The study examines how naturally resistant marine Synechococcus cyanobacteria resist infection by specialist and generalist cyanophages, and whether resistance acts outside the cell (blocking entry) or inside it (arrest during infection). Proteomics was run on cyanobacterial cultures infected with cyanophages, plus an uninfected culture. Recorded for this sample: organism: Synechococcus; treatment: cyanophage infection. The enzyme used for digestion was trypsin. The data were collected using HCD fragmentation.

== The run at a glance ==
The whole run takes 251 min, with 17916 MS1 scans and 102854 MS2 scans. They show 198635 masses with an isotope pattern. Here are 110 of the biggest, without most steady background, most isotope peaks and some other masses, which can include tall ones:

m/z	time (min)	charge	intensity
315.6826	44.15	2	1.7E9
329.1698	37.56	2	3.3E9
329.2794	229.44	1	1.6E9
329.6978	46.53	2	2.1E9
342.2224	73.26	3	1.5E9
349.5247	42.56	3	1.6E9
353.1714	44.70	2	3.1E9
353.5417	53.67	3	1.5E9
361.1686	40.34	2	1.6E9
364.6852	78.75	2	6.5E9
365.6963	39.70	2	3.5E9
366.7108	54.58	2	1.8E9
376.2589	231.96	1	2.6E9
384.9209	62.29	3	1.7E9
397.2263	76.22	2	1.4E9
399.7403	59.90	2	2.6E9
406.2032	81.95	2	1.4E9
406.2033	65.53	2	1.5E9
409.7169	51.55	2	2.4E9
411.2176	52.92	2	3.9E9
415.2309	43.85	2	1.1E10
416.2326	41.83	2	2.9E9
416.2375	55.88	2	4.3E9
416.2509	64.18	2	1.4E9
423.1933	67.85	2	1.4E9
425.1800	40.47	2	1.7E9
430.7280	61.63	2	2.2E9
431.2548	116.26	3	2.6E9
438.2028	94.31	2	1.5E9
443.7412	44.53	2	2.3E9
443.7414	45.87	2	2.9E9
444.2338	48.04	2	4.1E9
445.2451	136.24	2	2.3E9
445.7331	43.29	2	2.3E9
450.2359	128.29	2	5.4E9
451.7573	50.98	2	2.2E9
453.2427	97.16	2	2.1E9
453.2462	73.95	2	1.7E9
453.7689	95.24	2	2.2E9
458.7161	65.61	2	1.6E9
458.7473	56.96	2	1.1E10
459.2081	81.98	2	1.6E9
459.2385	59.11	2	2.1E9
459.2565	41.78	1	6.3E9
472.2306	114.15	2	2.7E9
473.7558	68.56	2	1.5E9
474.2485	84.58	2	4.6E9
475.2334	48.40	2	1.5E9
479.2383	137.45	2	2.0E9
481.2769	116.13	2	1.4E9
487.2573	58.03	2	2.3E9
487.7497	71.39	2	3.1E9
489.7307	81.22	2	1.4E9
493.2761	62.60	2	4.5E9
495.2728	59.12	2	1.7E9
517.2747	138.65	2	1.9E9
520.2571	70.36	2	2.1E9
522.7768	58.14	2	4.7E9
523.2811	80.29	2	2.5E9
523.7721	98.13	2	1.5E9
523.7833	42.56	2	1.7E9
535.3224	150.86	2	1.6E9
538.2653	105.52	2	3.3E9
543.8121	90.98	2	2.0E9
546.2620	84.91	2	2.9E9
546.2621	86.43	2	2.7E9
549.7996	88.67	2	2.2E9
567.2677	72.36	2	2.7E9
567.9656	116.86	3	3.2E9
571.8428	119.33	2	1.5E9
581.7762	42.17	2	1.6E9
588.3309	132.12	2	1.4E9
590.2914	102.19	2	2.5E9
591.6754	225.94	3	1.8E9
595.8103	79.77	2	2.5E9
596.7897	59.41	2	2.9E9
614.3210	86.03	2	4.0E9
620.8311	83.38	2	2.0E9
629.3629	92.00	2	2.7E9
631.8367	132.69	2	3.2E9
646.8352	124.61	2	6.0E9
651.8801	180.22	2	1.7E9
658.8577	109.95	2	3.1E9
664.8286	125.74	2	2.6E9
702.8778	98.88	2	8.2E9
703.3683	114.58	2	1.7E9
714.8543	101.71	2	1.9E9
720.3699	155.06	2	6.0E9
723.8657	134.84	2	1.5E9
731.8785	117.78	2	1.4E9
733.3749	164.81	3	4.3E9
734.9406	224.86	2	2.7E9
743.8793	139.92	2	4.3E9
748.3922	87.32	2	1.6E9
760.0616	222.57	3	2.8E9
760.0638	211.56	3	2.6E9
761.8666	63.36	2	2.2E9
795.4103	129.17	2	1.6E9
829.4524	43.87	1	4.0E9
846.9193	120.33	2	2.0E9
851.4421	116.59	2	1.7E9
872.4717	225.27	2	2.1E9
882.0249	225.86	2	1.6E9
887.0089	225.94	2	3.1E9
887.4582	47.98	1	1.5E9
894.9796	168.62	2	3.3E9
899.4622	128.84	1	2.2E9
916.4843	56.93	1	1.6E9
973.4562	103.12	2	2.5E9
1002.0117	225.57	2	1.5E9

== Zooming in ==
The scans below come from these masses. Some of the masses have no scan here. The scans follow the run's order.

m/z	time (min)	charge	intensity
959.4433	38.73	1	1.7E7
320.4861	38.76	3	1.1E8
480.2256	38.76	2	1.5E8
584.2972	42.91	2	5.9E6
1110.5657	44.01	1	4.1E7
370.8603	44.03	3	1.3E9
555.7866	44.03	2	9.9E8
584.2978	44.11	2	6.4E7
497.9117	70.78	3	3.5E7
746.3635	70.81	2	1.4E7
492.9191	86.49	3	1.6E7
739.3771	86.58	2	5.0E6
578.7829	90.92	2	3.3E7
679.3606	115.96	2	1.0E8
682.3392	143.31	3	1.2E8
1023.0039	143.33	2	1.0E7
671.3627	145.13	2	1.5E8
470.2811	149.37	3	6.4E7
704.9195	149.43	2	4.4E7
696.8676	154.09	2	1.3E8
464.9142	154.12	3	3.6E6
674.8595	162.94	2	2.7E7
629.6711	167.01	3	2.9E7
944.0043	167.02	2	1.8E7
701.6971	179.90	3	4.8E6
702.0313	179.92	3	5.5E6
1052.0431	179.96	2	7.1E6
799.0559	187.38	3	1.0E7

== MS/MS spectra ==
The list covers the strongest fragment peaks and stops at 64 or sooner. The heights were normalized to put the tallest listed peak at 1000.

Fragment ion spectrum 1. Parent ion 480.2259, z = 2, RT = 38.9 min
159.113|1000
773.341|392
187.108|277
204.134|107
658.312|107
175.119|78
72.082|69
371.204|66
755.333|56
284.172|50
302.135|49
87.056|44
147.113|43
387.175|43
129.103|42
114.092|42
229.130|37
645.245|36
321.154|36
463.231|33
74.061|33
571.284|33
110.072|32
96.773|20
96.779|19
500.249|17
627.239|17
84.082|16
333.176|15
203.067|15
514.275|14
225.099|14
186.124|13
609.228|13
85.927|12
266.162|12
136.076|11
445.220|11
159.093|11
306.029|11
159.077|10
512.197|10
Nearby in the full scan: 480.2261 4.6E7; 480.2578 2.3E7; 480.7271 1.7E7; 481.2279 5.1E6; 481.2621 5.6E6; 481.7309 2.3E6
Peak identities: 147.113 [y(1)]; 284.172 [y(2)]; 371.204 [y(3)]; 500.249 [y(4)]; 571.284 [y(5)]; 658.312 [y(6)]; 773.341 [y(7)]; 387.175 [y(7)^2]; 187.108 [b(2)]; 302.135 [b(3)]; 129.103 [y(1)-H2O]; 266.162 [y(2)-H2O]; 755.333 [y(7)-H2O]; 159.113 [a(2)]; 159.077 [int SA]; 203.067 [int DS]; 225.099 [int SH]; 72.082 [imm V]; 84.082 [imm K-NH3]; 110.072 [imm H]
First choice: SVDSAESHK
Certainty: 0.99
Other possibilities: -

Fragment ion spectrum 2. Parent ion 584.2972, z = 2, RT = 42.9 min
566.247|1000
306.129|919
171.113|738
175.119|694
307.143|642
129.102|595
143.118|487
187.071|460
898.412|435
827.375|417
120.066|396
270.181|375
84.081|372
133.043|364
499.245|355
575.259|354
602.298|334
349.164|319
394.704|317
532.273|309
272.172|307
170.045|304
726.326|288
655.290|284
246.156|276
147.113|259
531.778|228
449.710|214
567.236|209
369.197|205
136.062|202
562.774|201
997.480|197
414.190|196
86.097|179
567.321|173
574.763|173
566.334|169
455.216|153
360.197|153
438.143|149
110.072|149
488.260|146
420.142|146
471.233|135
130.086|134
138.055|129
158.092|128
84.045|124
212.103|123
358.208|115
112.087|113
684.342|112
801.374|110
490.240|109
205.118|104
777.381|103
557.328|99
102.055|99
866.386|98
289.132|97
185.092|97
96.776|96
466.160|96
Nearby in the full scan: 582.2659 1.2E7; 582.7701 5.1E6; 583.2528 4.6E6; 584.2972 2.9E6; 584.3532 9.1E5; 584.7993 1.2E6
Peak identities: 175.119 [y(1)]; 369.197 [y(2)]; 655.290 [y(5)]; 726.326 [y(6)]; 827.375 [y(7)]; 414.190 [y(7)^2]; 898.412 [y(8)]; 449.710 [y(8)^2]; 997.480 [y(9)]; 499.245 [y(9)^2]; 171.113 [b(2)]; 270.181 [b(3)]; 158.092 [y(1)-NH3]; 490.240 [y(9)-H2O^2]; 143.118 [a(2)]; 110.072 [imm H]; 112.087 [imm R-NH3]
First choice: AVVATAGNDH[+57.0215]R
Certainty: 0.75
Other possibilities: another sequence or form, 0.25

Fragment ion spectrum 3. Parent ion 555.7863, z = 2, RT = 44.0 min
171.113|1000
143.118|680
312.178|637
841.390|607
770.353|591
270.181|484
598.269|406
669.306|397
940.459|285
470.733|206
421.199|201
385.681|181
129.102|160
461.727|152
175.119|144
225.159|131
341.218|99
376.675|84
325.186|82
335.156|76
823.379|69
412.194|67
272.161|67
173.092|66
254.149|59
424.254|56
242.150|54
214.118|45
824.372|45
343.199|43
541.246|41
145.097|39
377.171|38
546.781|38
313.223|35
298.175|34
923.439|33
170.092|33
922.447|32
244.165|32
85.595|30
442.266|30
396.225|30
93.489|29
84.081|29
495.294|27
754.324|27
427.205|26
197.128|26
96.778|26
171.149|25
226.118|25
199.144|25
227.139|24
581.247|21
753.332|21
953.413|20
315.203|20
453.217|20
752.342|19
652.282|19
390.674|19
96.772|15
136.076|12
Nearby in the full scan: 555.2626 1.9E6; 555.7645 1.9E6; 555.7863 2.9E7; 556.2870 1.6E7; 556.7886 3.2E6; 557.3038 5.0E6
Peak identities: 175.119 [y(1)]; 312.178 [y(2)]; 427.205 [y(3)]; 541.246 [y(4)]; 598.269 [y(5)]; 669.306 [y(6)]; 335.156 [y(6)^2]; 770.353 [y(7)]; 385.681 [y(7)^2]; 841.390 [y(8)]; 421.199 [y(8)^2]; 940.459 [y(9)]; 470.733 [y(9)^2]; 171.113 [b(2)]; 270.181 [b(3)]; 341.218 [b(4)]; 442.266 [b(5)]; 581.247 [y(5)-NH3]; 652.282 [y(6)-NH3]; 752.342 [y(7)-H2O]; 753.332 [y(7)-NH3]; 376.675 [y(7)-H2O^2]; 377.171 [y(7)-NH3^2]; 823.379 [y(8)-H2O]; 824.372 [y(8)-NH3]; 412.194 [y(8)-H2O^2]; 922.447 [y(9)-H2O]; 923.439 [y(9)-NH3]; 461.727 [y(9)-H2O^2]; 424.254 [b(5)-H2O]; 495.294 [b(6)-H2O]; 143.118 [a(2)]; 313.223 [a(4)]; 546.781 [parent-H2O^2]; 145.097 [int AT-CO]; 171.149 [int VV-CO]; 173.092 [int AT]; 199.144 [int VV]; 254.149 [int VAT-H2O]; 272.161 [int VAT]; 343.199 [int VATA]
First choice: AVVATAGNDHR
Certainty: 0.99
Other possibilities: -

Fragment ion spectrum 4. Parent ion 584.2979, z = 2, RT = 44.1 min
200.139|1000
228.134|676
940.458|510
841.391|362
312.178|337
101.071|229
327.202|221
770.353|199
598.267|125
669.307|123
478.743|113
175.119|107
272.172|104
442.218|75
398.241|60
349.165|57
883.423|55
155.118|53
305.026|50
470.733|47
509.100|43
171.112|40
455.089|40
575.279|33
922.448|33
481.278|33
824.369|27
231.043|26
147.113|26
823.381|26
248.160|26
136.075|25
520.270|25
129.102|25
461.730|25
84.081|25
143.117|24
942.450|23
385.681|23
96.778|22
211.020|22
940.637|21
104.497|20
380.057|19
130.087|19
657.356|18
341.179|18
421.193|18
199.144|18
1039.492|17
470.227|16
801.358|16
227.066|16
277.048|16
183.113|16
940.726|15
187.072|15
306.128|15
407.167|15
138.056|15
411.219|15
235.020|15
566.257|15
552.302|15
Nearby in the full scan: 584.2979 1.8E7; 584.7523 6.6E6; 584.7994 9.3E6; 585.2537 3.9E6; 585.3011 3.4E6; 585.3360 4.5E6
Relative to scan 3, the neutral mass is about 57.02 Da heavier. Recurring here: that scan's y(2), y(5), y(6), y(7), y(7)^2, y(8), y(9) and y(9)^2. Moved by the same mass: that scan's b(2) to 228.134, b(3) to 327.202, b(4) to 398.241.
Peak identities: 175.119 [y(1)]; 312.178 [y(2)]; 598.267 [y(5)]; 669.307 [y(6)]; 770.353 [y(7)]; 385.681 [y(7)^2]; 841.391 [y(8)]; 940.458 [y(9)]; 470.733 [y(9)^2]; 520.270 [y(10)^2]; 228.134 [b(2)]; 327.202 [b(3)]; 398.241 [b(4)]; 823.381 [y(8)-H2O]; 824.369 [y(8)-NH3]; 922.448 [y(9)-H2O]; 461.730 [y(9)-H2O^2]; 481.278 [b(5)-H2O]; 101.071 [a(1)]; 200.139 [a(2)]; 143.117 [int VA-CO]; 171.112 [int VA]; 199.144 [int VV]
First choice: [+57.0215]-AVVATAGNDHR
Certainty: 0.80
Other possibilities: another sequence or form, 0.20

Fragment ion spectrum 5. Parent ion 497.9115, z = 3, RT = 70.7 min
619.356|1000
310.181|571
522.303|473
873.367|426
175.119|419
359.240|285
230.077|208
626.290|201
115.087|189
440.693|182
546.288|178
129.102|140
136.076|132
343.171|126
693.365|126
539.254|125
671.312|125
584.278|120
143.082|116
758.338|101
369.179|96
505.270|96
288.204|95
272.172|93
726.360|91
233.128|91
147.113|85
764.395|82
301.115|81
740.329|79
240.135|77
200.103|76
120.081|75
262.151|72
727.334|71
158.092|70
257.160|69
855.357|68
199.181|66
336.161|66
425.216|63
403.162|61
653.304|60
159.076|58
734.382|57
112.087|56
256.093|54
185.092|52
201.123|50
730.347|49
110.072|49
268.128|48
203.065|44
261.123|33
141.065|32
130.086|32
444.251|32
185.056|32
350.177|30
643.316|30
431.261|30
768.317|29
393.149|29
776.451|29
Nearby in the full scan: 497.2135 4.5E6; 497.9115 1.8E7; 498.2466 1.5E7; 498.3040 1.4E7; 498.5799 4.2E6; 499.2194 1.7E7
Peak identities: 175.119 [y(1)]; 288.204 [y(2)]; 359.240 [y(3)]; 522.303 [y(4)]; 619.356 [y(5)]; 310.181 [y(5)^2]; 734.382 [y(6)]; 343.171 [b(3)]; 584.278 [b(6)]; 671.312 [b(7)]; 336.161 [b(7)^2]; 758.338 [b(8)]; 873.367 [b(9)]; 158.092 [y(1)-NH3]; 653.304 [b(7)-H2O]; 740.329 [b(8)-H2O]; 855.357 [b(9)-H2O]; 159.076 [a(2)]; 643.316 [a(7)]; 730.347 [a(8)]; 185.056 [int SD-H2O]; 185.092 [int PS]; 203.065 [int SD]; 233.128 [int PY-CO]; 261.123 [int PY]; 112.087 [imm R-NH3]; 136.076 [imm Y]
First choice: GERPSGSSDPYALR
Certainty: 0.99
Other possibilities: -

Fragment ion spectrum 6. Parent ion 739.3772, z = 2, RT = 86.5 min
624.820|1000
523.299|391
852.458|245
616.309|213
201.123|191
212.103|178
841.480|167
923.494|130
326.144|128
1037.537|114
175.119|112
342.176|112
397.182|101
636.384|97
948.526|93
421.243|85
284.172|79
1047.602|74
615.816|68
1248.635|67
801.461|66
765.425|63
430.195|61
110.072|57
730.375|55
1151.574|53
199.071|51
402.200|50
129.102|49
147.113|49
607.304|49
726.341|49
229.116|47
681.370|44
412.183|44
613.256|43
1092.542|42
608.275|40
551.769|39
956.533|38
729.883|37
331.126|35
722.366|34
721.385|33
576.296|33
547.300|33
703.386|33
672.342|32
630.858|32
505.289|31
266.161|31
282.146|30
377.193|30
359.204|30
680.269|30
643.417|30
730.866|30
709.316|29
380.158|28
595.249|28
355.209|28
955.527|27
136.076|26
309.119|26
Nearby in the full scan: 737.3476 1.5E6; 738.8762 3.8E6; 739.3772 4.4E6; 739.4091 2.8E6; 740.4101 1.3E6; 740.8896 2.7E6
Peak identities: 147.113 [y(1)]; 284.172 [y(2)]; 355.209 [y(3)]; 523.299 [y(5)]; 636.384 [y(6)]; 765.425 [y(7)]; 852.458 [y(8)]; 923.494 [y(9)]; 1037.537 [y(10)]; 1151.574 [y(11)]; 576.296 [y(11)^2]; 1248.635 [y(12)]; 624.820 [y(12)^2]; 229.116 [b(2)]; 129.102 [y(1)-H2O]; 266.161 [y(2)-H2O]; 615.816 [y(12)-H2O^2]; 616.309 [y(12)-NH3^2]; 201.123 [a(2)]; 212.103 [int PN]; 326.144 [int PNN]; 377.193 [int PAAH]; 397.182 [int PNNA]; 613.256 [int PNNASE]; 110.072 [imm H]
First choice: DLPNNASEIPAAHK via the M+1 peak
Certainty: 0.99
Other possibilities: -

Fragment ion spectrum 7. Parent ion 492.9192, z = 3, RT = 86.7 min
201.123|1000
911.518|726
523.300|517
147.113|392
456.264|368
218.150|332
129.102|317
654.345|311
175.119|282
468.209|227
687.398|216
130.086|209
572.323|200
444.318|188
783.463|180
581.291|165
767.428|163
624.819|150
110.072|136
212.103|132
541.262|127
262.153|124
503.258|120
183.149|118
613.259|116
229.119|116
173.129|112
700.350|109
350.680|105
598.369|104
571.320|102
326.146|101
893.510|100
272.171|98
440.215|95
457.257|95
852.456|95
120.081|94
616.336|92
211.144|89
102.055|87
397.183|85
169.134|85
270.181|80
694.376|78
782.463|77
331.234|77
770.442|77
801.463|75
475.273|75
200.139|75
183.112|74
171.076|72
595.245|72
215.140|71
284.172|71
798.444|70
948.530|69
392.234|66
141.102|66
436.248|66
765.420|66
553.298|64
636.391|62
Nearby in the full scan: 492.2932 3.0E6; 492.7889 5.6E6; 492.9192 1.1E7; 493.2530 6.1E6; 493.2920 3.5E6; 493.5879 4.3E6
Peak identities: 147.113 [y(1)]; 284.172 [y(2)]; 523.300 [y(5)]; 262.153 [y(5)^2]; 765.420 [y(7)]; 852.456 [y(8)]; 624.819 [y(12)^2]; 229.119 [b(2)]; 440.215 [b(4)]; 129.102 [y(1)-H2O]; 130.086 [y(1)-NH3]; 201.123 [a(2)]; 326.146 [int PNN]; 397.183 [int PNNA]; 613.259 [int PNNASE]; 102.055 [imm E]; 110.072 [imm H]
First choice: DLPNNASEIPAAHK
Certainty: 0.99
Other possibilities: -

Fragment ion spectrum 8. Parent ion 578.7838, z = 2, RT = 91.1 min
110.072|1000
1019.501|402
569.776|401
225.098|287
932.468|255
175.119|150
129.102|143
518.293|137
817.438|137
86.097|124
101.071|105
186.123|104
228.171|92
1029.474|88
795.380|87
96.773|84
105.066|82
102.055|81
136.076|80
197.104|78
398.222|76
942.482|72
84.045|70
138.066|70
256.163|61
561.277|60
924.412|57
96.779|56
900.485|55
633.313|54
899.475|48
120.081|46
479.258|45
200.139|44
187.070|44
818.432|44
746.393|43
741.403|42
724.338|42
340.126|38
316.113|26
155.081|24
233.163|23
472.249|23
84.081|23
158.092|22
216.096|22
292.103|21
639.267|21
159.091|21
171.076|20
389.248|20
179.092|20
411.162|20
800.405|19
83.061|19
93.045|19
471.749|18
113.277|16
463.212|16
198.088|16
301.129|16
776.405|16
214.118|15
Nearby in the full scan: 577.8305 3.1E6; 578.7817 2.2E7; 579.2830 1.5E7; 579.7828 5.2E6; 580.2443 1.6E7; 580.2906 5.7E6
Peak identities: 175.119 [y(1)]; 389.248 [y(3)]; 518.293 [y(4)]; 633.313 [y(5)]; 746.393 [y(6)]; 817.438 [y(7)]; 932.468 [y(8)]; 1019.501 [y(9)]; 225.098 [b(2)]; 340.126 [b(3)]; 411.162 [b(4)]; 639.267 [b(6)]; 158.092 [y(1)-NH3]; 800.405 [y(7)-NH3]; 197.104 [a(2)]; 569.776 [parent-H2O^2]; 187.070 [int DA]; 84.045 [imm E-H2O]; 86.097 [imm L/I]; 102.055 [imm E]; 110.072 [imm H]
First choice: HSDALDELTR
Certainty: 0.99
Other possibilities: -

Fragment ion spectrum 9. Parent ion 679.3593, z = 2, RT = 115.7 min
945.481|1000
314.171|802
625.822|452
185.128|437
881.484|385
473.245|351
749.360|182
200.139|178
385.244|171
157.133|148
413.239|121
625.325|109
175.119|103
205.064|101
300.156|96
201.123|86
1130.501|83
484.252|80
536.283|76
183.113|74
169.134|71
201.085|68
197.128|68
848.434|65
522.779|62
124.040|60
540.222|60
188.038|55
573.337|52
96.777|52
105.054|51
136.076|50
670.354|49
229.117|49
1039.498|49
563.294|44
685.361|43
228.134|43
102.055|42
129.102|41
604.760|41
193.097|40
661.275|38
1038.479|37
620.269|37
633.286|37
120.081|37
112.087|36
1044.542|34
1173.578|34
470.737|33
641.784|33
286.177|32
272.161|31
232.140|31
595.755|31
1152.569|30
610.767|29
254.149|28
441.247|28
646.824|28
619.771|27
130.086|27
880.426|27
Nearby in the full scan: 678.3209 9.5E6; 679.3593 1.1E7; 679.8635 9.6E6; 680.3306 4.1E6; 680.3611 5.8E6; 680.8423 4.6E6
Peak identities: no assignments
First choice: none found

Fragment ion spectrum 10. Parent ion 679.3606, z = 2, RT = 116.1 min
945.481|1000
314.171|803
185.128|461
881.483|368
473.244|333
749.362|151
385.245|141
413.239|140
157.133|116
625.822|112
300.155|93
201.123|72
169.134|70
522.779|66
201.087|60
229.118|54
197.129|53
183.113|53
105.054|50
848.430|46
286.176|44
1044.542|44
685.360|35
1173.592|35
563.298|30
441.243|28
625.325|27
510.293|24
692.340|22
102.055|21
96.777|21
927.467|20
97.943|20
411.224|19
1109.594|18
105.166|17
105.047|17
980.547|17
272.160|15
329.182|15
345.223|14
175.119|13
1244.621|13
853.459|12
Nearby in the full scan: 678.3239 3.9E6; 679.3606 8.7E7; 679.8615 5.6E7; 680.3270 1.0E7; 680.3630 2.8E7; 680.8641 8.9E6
Peak identities: no assignments
First choice: unknown

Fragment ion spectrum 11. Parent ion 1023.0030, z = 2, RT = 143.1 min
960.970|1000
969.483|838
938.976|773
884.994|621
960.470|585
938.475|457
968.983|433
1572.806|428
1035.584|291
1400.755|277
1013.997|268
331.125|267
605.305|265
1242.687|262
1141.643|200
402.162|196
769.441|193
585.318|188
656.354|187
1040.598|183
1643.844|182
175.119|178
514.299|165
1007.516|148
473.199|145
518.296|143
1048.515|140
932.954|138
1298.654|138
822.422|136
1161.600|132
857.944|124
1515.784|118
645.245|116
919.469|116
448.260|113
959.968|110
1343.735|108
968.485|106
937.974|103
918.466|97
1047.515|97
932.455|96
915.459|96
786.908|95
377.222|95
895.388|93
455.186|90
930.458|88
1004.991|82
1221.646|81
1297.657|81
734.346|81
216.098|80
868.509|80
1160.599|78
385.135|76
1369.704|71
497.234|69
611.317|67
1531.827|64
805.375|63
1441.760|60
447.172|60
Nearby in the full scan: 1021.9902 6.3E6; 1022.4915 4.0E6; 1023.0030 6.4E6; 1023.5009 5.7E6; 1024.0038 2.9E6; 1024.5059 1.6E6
Peak identities: 377.222 [y(3)]; 448.260 [y(4)]; 585.318 [y(5)]; 656.354 [y(6)]; 769.441 [y(7)]; 868.509 [y(8)]; 1040.598 [y(10)]; 1141.643 [y(11)]; 1242.687 [y(12)]; 1343.735 [y(13)]; 1400.755 [y(14)]; 1515.784 [y(15)]; 1572.806 [y(16)]; 786.908 [y(16)^2]; 1643.844 [y(17)]; 822.422 [y(17)^2]; 857.944 [y(18)^2]; 915.459 [y(19)^2]; 216.098 [b(2)]; 331.125 [b(3)]; 402.162 [b(4)]; 473.199 [b(5)]; 645.245 [b(7)]; 385.135 [b(4)-NH3]; 455.186 [b(5)-H2O]; 1013.997 [parent-H2O^2]
First choice: TNDAAGDGTTTATVLAHAMVK
Certainty: 0.99
Other possibilities: -

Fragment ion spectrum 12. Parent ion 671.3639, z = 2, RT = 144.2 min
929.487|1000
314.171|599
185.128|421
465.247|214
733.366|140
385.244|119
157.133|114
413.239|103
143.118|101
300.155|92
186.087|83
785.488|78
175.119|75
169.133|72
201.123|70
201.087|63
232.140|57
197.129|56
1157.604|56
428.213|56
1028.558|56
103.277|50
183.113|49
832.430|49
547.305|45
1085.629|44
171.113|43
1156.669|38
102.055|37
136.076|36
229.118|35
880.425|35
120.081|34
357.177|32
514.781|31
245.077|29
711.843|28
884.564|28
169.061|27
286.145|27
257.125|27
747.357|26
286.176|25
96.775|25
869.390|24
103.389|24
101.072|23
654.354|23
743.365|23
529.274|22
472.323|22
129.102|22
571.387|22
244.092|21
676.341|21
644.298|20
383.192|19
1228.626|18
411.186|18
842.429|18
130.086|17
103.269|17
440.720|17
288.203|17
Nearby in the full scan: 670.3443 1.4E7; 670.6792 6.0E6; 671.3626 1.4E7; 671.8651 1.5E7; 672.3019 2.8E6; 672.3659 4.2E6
Peak identities: no assignments
First choice: unidentified

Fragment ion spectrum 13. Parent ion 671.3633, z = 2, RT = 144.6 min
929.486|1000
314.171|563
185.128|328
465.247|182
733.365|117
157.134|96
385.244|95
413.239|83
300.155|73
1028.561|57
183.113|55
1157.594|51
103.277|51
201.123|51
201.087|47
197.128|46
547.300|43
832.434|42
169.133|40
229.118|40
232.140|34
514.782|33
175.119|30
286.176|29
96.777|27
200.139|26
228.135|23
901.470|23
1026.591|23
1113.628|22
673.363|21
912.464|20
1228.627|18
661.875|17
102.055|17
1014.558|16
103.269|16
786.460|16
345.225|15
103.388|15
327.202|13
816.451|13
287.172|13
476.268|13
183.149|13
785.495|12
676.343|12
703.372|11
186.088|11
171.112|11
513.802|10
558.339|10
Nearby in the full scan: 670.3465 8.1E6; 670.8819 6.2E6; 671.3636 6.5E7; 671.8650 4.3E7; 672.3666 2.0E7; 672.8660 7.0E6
Peak identities: no assignments
First choice: unidentified

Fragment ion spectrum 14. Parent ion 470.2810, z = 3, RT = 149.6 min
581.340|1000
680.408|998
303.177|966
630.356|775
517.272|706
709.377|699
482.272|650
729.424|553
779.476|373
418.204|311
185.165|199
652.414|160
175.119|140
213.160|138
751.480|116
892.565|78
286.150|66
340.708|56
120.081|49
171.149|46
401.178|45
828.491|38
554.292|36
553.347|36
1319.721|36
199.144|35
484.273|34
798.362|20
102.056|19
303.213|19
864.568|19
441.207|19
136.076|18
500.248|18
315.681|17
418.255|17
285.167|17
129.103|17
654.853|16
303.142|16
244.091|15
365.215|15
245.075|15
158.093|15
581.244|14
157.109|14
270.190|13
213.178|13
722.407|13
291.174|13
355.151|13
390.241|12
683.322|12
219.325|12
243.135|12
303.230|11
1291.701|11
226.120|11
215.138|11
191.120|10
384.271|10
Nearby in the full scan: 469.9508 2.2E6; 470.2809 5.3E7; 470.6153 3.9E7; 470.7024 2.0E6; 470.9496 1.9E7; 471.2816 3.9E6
Peak identities: 175.119 [y(1)]; 303.177 [y(2)]; 418.204 [y(3)]; 517.272 [y(4)]; 630.356 [y(5)]; 315.681 [y(5)^2]; 729.424 [y(6)]; 365.215 [y(6)^2]; 828.491 [y(7)]; 270.190 [b(2)]; 482.272 [b(4)]; 581.340 [b(5)]; 291.174 [b(5)^2]; 680.408 [b(6)]; 340.708 [b(6)^2]; 779.476 [b(7)]; 390.241 [b(7)^2]; 892.565 [b(8)]; 157.109 [y(1)-H2O]; 158.093 [y(1)-NH3]; 285.167 [y(2)-H2O]; 286.150 [y(2)-NH3]; 401.178 [y(3)-NH3]; 500.248 [y(4)-NH3]; 553.347 [a(5)]; 652.414 [a(6)]; 751.480 [a(7)]; 864.568 [a(8)]; 171.149 [int VV-CO]; 185.165 [int VL-CO]; 199.144 [int VV]; 213.160 [int VL]; 244.091 [int DQ]
First choice: RLPDVVVLVDQR
Certainty: 0.50
Other possibilities: RIPDVVVLVDQR, 0.50
These differ only by I and L, which have the same mass.

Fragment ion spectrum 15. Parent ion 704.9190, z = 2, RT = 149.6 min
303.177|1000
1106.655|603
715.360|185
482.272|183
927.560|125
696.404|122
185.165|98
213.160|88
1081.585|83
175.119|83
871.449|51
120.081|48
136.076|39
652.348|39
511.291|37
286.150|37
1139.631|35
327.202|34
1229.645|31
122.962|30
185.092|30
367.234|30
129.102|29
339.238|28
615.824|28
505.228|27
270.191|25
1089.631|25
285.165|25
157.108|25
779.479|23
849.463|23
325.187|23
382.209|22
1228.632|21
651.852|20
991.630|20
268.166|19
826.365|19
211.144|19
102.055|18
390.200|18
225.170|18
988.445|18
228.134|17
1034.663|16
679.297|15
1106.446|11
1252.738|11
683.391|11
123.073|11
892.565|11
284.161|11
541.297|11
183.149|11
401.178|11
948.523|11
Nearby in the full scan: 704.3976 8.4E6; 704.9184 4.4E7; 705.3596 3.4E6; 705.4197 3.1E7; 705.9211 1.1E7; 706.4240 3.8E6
Peak identities: 175.119 [y(1)]; 303.177 [y(2)]; 927.560 [y(8)]; 1139.631 [y(10)]; 1252.738 [y(11)]; 270.191 [b(2)]; 482.272 [b(4)]; 779.479 [b(7)]; 892.565 [b(8)]; 991.630 [b(9)]; 1106.655 [b(10)]; 157.108 [y(1)-H2O]; 285.165 [y(2)-H2O]; 286.150 [y(2)-NH3]; 401.178 [y(3)-NH3]; 1089.631 [b(10)-NH3]; 696.404 [parent-NH3^2]; 183.149 [int LP-CO]; 185.165 [int VL-CO]; 211.144 [int LP]; 213.160 [int VL]
First choice: RLPDVVVLVDQR
Certainty: 0.50
Other possibilities: RIPDVVVLVDQR, 0.50
These differ only by I and L, which have the same mass.

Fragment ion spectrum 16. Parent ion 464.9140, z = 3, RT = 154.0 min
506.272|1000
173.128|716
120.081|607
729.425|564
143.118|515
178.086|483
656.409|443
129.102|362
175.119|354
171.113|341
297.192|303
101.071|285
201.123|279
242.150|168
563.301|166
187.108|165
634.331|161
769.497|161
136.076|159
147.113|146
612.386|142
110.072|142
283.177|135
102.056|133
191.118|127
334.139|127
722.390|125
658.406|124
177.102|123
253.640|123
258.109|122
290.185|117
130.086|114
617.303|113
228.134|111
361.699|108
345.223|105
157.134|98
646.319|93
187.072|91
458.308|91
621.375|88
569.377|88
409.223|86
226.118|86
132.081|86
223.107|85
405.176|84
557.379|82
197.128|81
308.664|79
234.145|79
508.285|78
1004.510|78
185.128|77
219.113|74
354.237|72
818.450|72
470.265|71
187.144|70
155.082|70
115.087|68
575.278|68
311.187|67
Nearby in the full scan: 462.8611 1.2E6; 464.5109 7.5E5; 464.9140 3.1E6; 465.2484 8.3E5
Peak identities: 175.119 [y(1)]; 409.223 [y(3)]; 506.272 [y(4)]; 253.640 [y(4)^2]; 634.331 [y(5)]; 818.450 [y(7)]; 1004.510 [y(9)]; 171.113 [b(2)]; 242.150 [b(3)]; 575.278 [b(6)]; 646.319 [b(7)]; 617.303 [y(5)-NH3]; 308.664 [y(5)-H2O^2]; 143.118 [a(2)]; 258.109 [int GEA]; 334.139 [int FGE]; 405.176 [int AFGE]; 101.071 [imm Q]; 102.056 [imm E]; 120.081 [imm F]
First choice: AVAFGEALQPSFR
Certainty: 0.99
Other possibilities: -

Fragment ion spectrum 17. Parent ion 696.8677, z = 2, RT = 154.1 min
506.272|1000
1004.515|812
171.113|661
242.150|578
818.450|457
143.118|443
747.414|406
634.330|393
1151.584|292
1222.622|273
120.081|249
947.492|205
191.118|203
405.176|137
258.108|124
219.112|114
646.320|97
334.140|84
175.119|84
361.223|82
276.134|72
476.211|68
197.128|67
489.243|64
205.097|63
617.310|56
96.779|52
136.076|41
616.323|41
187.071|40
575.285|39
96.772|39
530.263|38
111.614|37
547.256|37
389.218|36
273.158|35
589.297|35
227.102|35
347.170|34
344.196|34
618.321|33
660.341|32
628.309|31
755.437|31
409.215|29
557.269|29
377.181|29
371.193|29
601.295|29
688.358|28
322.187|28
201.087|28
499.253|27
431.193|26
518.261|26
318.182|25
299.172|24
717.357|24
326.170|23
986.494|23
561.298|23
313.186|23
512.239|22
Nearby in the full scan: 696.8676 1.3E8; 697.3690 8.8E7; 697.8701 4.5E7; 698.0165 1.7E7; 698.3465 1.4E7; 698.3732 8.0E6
The same neutral mass as scan 16, in a different charge state and at about the same time. Recurring here: scan 16's b(6), b(7), y(1), y(3), y(4), y(5), y(7) and y(9).
Peak identities: 175.119 [y(1)]; 322.187 [y(2)]; 409.215 [y(3)]; 506.272 [y(4)]; 634.330 [y(5)]; 747.414 [y(6)]; 818.450 [y(7)]; 947.492 [y(8)]; 1004.515 [y(9)]; 1151.584 [y(10)]; 1222.622 [y(11)]; 171.113 [b(2)]; 242.150 [b(3)]; 389.218 [b(4)]; 575.285 [b(6)]; 646.320 [b(7)]; 489.243 [y(4)-NH3]; 616.323 [y(5)-H2O]; 617.310 [y(5)-NH3]; 557.269 [b(6)-H2O]; 628.309 [b(7)-H2O]; 143.118 [a(2)]; 361.223 [a(4)]; 618.321 [a(7)]; 688.358 [parent-NH3^2]; 187.071 [int GE]; 191.118 [int AF-CO]; 201.087 [int EA]; 205.097 [int FG]; 219.112 [int AF]; 258.108 [int GEA]; 276.134 [int AFG]; 313.186 [int ALQ]; 318.182 [int VAF]; 334.140 [int FGE]; 371.193 [int GEAL]; 405.176 [int AFGE]; 120.081 [imm F]
First choice: AVAFGEALQPSFR
Certainty: 0.99
Other possibilities: -

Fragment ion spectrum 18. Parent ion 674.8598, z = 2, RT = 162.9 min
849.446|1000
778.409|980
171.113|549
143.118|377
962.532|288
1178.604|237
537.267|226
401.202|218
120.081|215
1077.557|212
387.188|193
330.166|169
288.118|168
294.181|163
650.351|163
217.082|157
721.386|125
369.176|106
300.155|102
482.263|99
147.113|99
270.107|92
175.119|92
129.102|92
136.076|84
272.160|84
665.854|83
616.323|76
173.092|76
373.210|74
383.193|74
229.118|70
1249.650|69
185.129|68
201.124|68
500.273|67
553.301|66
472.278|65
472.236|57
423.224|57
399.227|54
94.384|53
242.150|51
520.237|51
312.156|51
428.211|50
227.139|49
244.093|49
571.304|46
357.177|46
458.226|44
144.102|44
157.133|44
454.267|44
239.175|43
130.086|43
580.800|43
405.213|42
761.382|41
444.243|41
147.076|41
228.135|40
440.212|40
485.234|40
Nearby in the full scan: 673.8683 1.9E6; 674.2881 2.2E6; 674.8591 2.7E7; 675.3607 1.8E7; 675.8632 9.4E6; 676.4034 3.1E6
Peak identities: 147.113 [y(1)]; 294.181 [y(2)]; 423.224 [y(3)]; 537.267 [y(4)]; 778.409 [y(7)]; 849.446 [y(8)]; 962.532 [y(9)]; 1077.557 [y(10)]; 1249.650 [y(12)]; 201.124 [b(2)]; 272.160 [b(3)]; 387.188 [b(4)]; 500.273 [b(5)]; 571.304 [b(6)]; 129.102 [y(1)-H2O]; 130.086 [y(1)-NH3]; 405.213 [y(3)-H2O]; 520.237 [y(4)-NH3]; 761.382 [y(7)-NH3]; 616.323 [y(12)-H2O^2]; 369.176 [b(4)-H2O]; 482.263 [b(5)-H2O]; 553.301 [b(6)-H2O]; 472.278 [a(5)]; 665.854 [parent-H2O^2]; 143.118 [int AV-CO]; 157.133 [int LA-CO]; 171.113 [int AV]; 173.092 [int TA]; 185.129 [int LA]; 229.118 [int DL]; 242.150 [int AAV]; 244.093 [int NE]; 270.107 [int TAD-H2O]; 288.118 [int TAD]; 300.155 [int ADL]; 401.202 [int TADL]; 120.081 [imm F]
First choice: VTADLAAAVNEFK
Certainty: 0.99
Other possibilities: -

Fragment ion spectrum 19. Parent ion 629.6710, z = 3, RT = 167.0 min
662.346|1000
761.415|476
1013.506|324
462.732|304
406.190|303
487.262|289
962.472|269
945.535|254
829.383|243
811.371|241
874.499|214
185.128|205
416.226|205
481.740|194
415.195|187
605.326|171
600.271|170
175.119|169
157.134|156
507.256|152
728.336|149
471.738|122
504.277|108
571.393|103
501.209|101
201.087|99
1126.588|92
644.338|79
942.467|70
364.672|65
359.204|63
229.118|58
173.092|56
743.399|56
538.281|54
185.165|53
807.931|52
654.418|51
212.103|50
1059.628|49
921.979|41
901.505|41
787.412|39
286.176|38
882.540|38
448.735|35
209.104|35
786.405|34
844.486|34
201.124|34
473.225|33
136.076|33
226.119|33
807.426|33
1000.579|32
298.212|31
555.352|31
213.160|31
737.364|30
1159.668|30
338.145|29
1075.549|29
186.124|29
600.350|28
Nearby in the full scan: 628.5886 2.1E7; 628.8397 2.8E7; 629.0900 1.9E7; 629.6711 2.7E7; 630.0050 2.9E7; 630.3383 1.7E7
Peak identities: 175.119 [y(1)]; 504.277 [y(4)]; 605.326 [y(5)]; 662.346 [y(6)]; 761.415 [y(7)]; 874.499 [y(8)]; 945.535 [y(9)]; 1159.668 [y(11)]; 209.104 [b(2)]; 338.145 [b(3)]; 501.209 [b(4)]; 600.271 [b(5)]; 728.336 [b(6)]; 364.672 [b(6)^2]; 829.383 [b(7)]; 415.195 [b(7)^2]; 942.467 [b(8)]; 471.738 [b(8)^2]; 1013.506 [b(9)]; 507.256 [b(9)^2]; 1126.588 [b(10)]; 644.338 [y(6)-H2O]; 743.399 [y(7)-H2O]; 811.371 [b(7)-H2O]; 406.190 [b(7)-H2O^2]; 462.732 [b(8)-H2O^2]; 157.134 [int LA-CO]; 173.092 [int AE-CO]; 185.128 [int LA]; 185.165 [int LV-CO]; 201.087 [int AE]; 201.124 [int SL]; 213.160 [int LV]; 286.176 [int TLA]; 298.212 [int LAL]; 136.076 [imm Y]
First choice: HAEYVQTLALVGTSLER
Certainty: 0.99
Other possibilities: -

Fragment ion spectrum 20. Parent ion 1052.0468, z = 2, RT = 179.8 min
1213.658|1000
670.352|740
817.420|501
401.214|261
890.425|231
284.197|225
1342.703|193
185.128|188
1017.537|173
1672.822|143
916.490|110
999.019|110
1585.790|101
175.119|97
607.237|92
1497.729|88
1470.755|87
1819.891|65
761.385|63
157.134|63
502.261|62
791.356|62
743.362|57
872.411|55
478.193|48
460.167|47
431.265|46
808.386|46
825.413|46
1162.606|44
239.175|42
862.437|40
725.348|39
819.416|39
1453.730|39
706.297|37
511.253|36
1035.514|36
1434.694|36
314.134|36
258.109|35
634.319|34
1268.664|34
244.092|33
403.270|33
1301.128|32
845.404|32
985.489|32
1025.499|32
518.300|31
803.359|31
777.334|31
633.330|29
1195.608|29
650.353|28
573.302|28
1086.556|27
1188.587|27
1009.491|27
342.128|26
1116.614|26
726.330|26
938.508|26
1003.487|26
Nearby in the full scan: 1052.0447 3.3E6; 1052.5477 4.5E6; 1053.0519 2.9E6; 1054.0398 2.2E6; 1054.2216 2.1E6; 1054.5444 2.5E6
Peak identities: 175.119 [y(1)]; 401.214 [y(3)]; 502.261 [y(4)]; 573.302 [y(5)]; 670.352 [y(6)]; 817.420 [y(7)]; 916.490 [y(8)]; 1017.537 [y(9)]; 1116.614 [y(10)]; 1213.658 [y(11)]; 1342.703 [y(12)]; 1470.755 [y(13)]; 1585.790 [y(14)]; 1672.822 [y(15)]; 1819.891 [y(16)]; 185.128 [b(2)]; 284.197 [b(3)]; 431.265 [b(4)]; 518.300 [b(5)]; 633.330 [b(6)]; 761.385 [b(7)]; 890.425 [b(8)]; 1086.556 [b(10)]; 1453.730 [y(13)-NH3]; 872.411 [b(8)-H2O]; 1268.664 [b(12)-H2O]; 157.134 [a(2)]; 403.270 [a(4)]; 862.437 [a(8)]; 244.092 [int DQ]; 258.109 [int QE]; 460.167 [int SDQE]; 478.193 [int FSDQ]
First choice: ALVFSDQEPVTVFPATPER
Certainty: 0.99
Other possibilities: -

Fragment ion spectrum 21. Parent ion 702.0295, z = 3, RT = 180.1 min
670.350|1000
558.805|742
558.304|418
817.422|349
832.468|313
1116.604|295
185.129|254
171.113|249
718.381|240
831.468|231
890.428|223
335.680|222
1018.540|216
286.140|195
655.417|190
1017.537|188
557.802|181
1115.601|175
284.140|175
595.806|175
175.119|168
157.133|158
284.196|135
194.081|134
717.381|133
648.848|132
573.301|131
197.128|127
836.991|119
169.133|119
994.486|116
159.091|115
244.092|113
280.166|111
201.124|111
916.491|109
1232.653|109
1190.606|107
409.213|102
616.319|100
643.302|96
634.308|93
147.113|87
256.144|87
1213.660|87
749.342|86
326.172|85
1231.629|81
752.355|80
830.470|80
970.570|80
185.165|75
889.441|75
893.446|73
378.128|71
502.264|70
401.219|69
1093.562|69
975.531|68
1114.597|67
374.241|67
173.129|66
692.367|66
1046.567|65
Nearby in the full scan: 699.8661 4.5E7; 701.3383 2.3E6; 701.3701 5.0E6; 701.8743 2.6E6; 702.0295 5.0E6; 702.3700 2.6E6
Peak identities: 175.119 [y(1)]; 401.219 [y(3)]; 502.264 [y(4)]; 573.301 [y(5)]; 670.350 [y(6)]; 335.680 [y(6)^2]; 817.422 [y(7)]; 409.213 [y(7)^2]; 916.491 [y(8)]; 1017.537 [y(9)]; 1116.604 [y(10)]; 558.805 [y(10)^2]; 1213.660 [y(11)]; 185.129 [b(2)]; 284.196 [b(3)]; 890.428 [b(8)]; 157.133 [a(2)]; 169.133 [int PV-CO]; 173.129 [int VT-CO]; 197.128 [int PV]; 201.124 [int VT]; 244.092 [int DQ]; 326.172 [int EPV]; 1018.540 [y(9) M+1]
First choice: ALVFSDQEPVTVFPATPER via the M+1 peak
Certainty: 0.99
Other possibilities: -

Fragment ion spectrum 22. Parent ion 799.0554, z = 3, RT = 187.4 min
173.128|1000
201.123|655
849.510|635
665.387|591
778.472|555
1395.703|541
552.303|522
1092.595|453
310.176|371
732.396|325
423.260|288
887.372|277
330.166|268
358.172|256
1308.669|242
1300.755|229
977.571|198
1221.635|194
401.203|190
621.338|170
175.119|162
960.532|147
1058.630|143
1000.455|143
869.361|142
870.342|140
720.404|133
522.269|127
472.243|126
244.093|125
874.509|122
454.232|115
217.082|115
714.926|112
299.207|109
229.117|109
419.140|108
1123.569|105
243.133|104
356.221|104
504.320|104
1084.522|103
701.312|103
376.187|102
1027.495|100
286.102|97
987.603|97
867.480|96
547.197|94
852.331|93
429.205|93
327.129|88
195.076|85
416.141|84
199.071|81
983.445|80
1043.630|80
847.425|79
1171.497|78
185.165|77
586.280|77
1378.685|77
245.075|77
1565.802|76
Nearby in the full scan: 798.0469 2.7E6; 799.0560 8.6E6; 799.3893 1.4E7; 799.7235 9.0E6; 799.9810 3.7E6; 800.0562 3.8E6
Peak identities: no assignments
First choice: not identified

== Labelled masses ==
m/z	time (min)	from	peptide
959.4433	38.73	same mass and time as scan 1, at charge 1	SVDSAESHK
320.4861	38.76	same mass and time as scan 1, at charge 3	SVDSAESHK
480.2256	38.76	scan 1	SVDSAESHK
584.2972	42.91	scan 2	AVVATAGNDH[+57.0215]R (uncertain)
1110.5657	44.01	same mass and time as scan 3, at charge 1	AVVATAGNDHR
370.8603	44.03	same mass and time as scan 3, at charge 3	AVVATAGNDHR
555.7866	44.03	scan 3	AVVATAGNDHR
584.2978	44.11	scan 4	[+57.0215]-AVVATAGNDHR (uncertain)
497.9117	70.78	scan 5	GERPSGSSDPYALR
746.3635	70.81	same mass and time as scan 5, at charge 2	GERPSGSSDPYALR
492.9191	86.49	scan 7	DLPNNASEIPAAHK
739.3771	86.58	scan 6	DLPNNASEIPAAHK via the M+1 peak
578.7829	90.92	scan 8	HSDALDELTR
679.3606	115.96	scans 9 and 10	unassigned
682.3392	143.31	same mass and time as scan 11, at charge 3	TNDAAGDGTTTATVLAHAMVK
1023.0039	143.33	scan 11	TNDAAGDGTTTATVLAHAMVK
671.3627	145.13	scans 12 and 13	unassigned
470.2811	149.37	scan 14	RLPDVVVLVDQR (I or L uncertain)
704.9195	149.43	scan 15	RLPDVVVLVDQR (I or L uncertain)
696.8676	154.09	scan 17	AVAFGEALQPSFR
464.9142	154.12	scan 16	AVAFGEALQPSFR
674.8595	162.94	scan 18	VTADLAAAVNEFK
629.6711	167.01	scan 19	HAEYVQTLALVGTSLER
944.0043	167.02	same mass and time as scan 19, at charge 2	HAEYVQTLALVGTSLER
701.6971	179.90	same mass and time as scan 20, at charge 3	ALVFSDQEPVTVFPATPER
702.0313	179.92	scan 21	ALVFSDQEPVTVFPATPER via the M+1 peak
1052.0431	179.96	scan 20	ALVFSDQEPVTVFPATPER
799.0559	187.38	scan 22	unassigned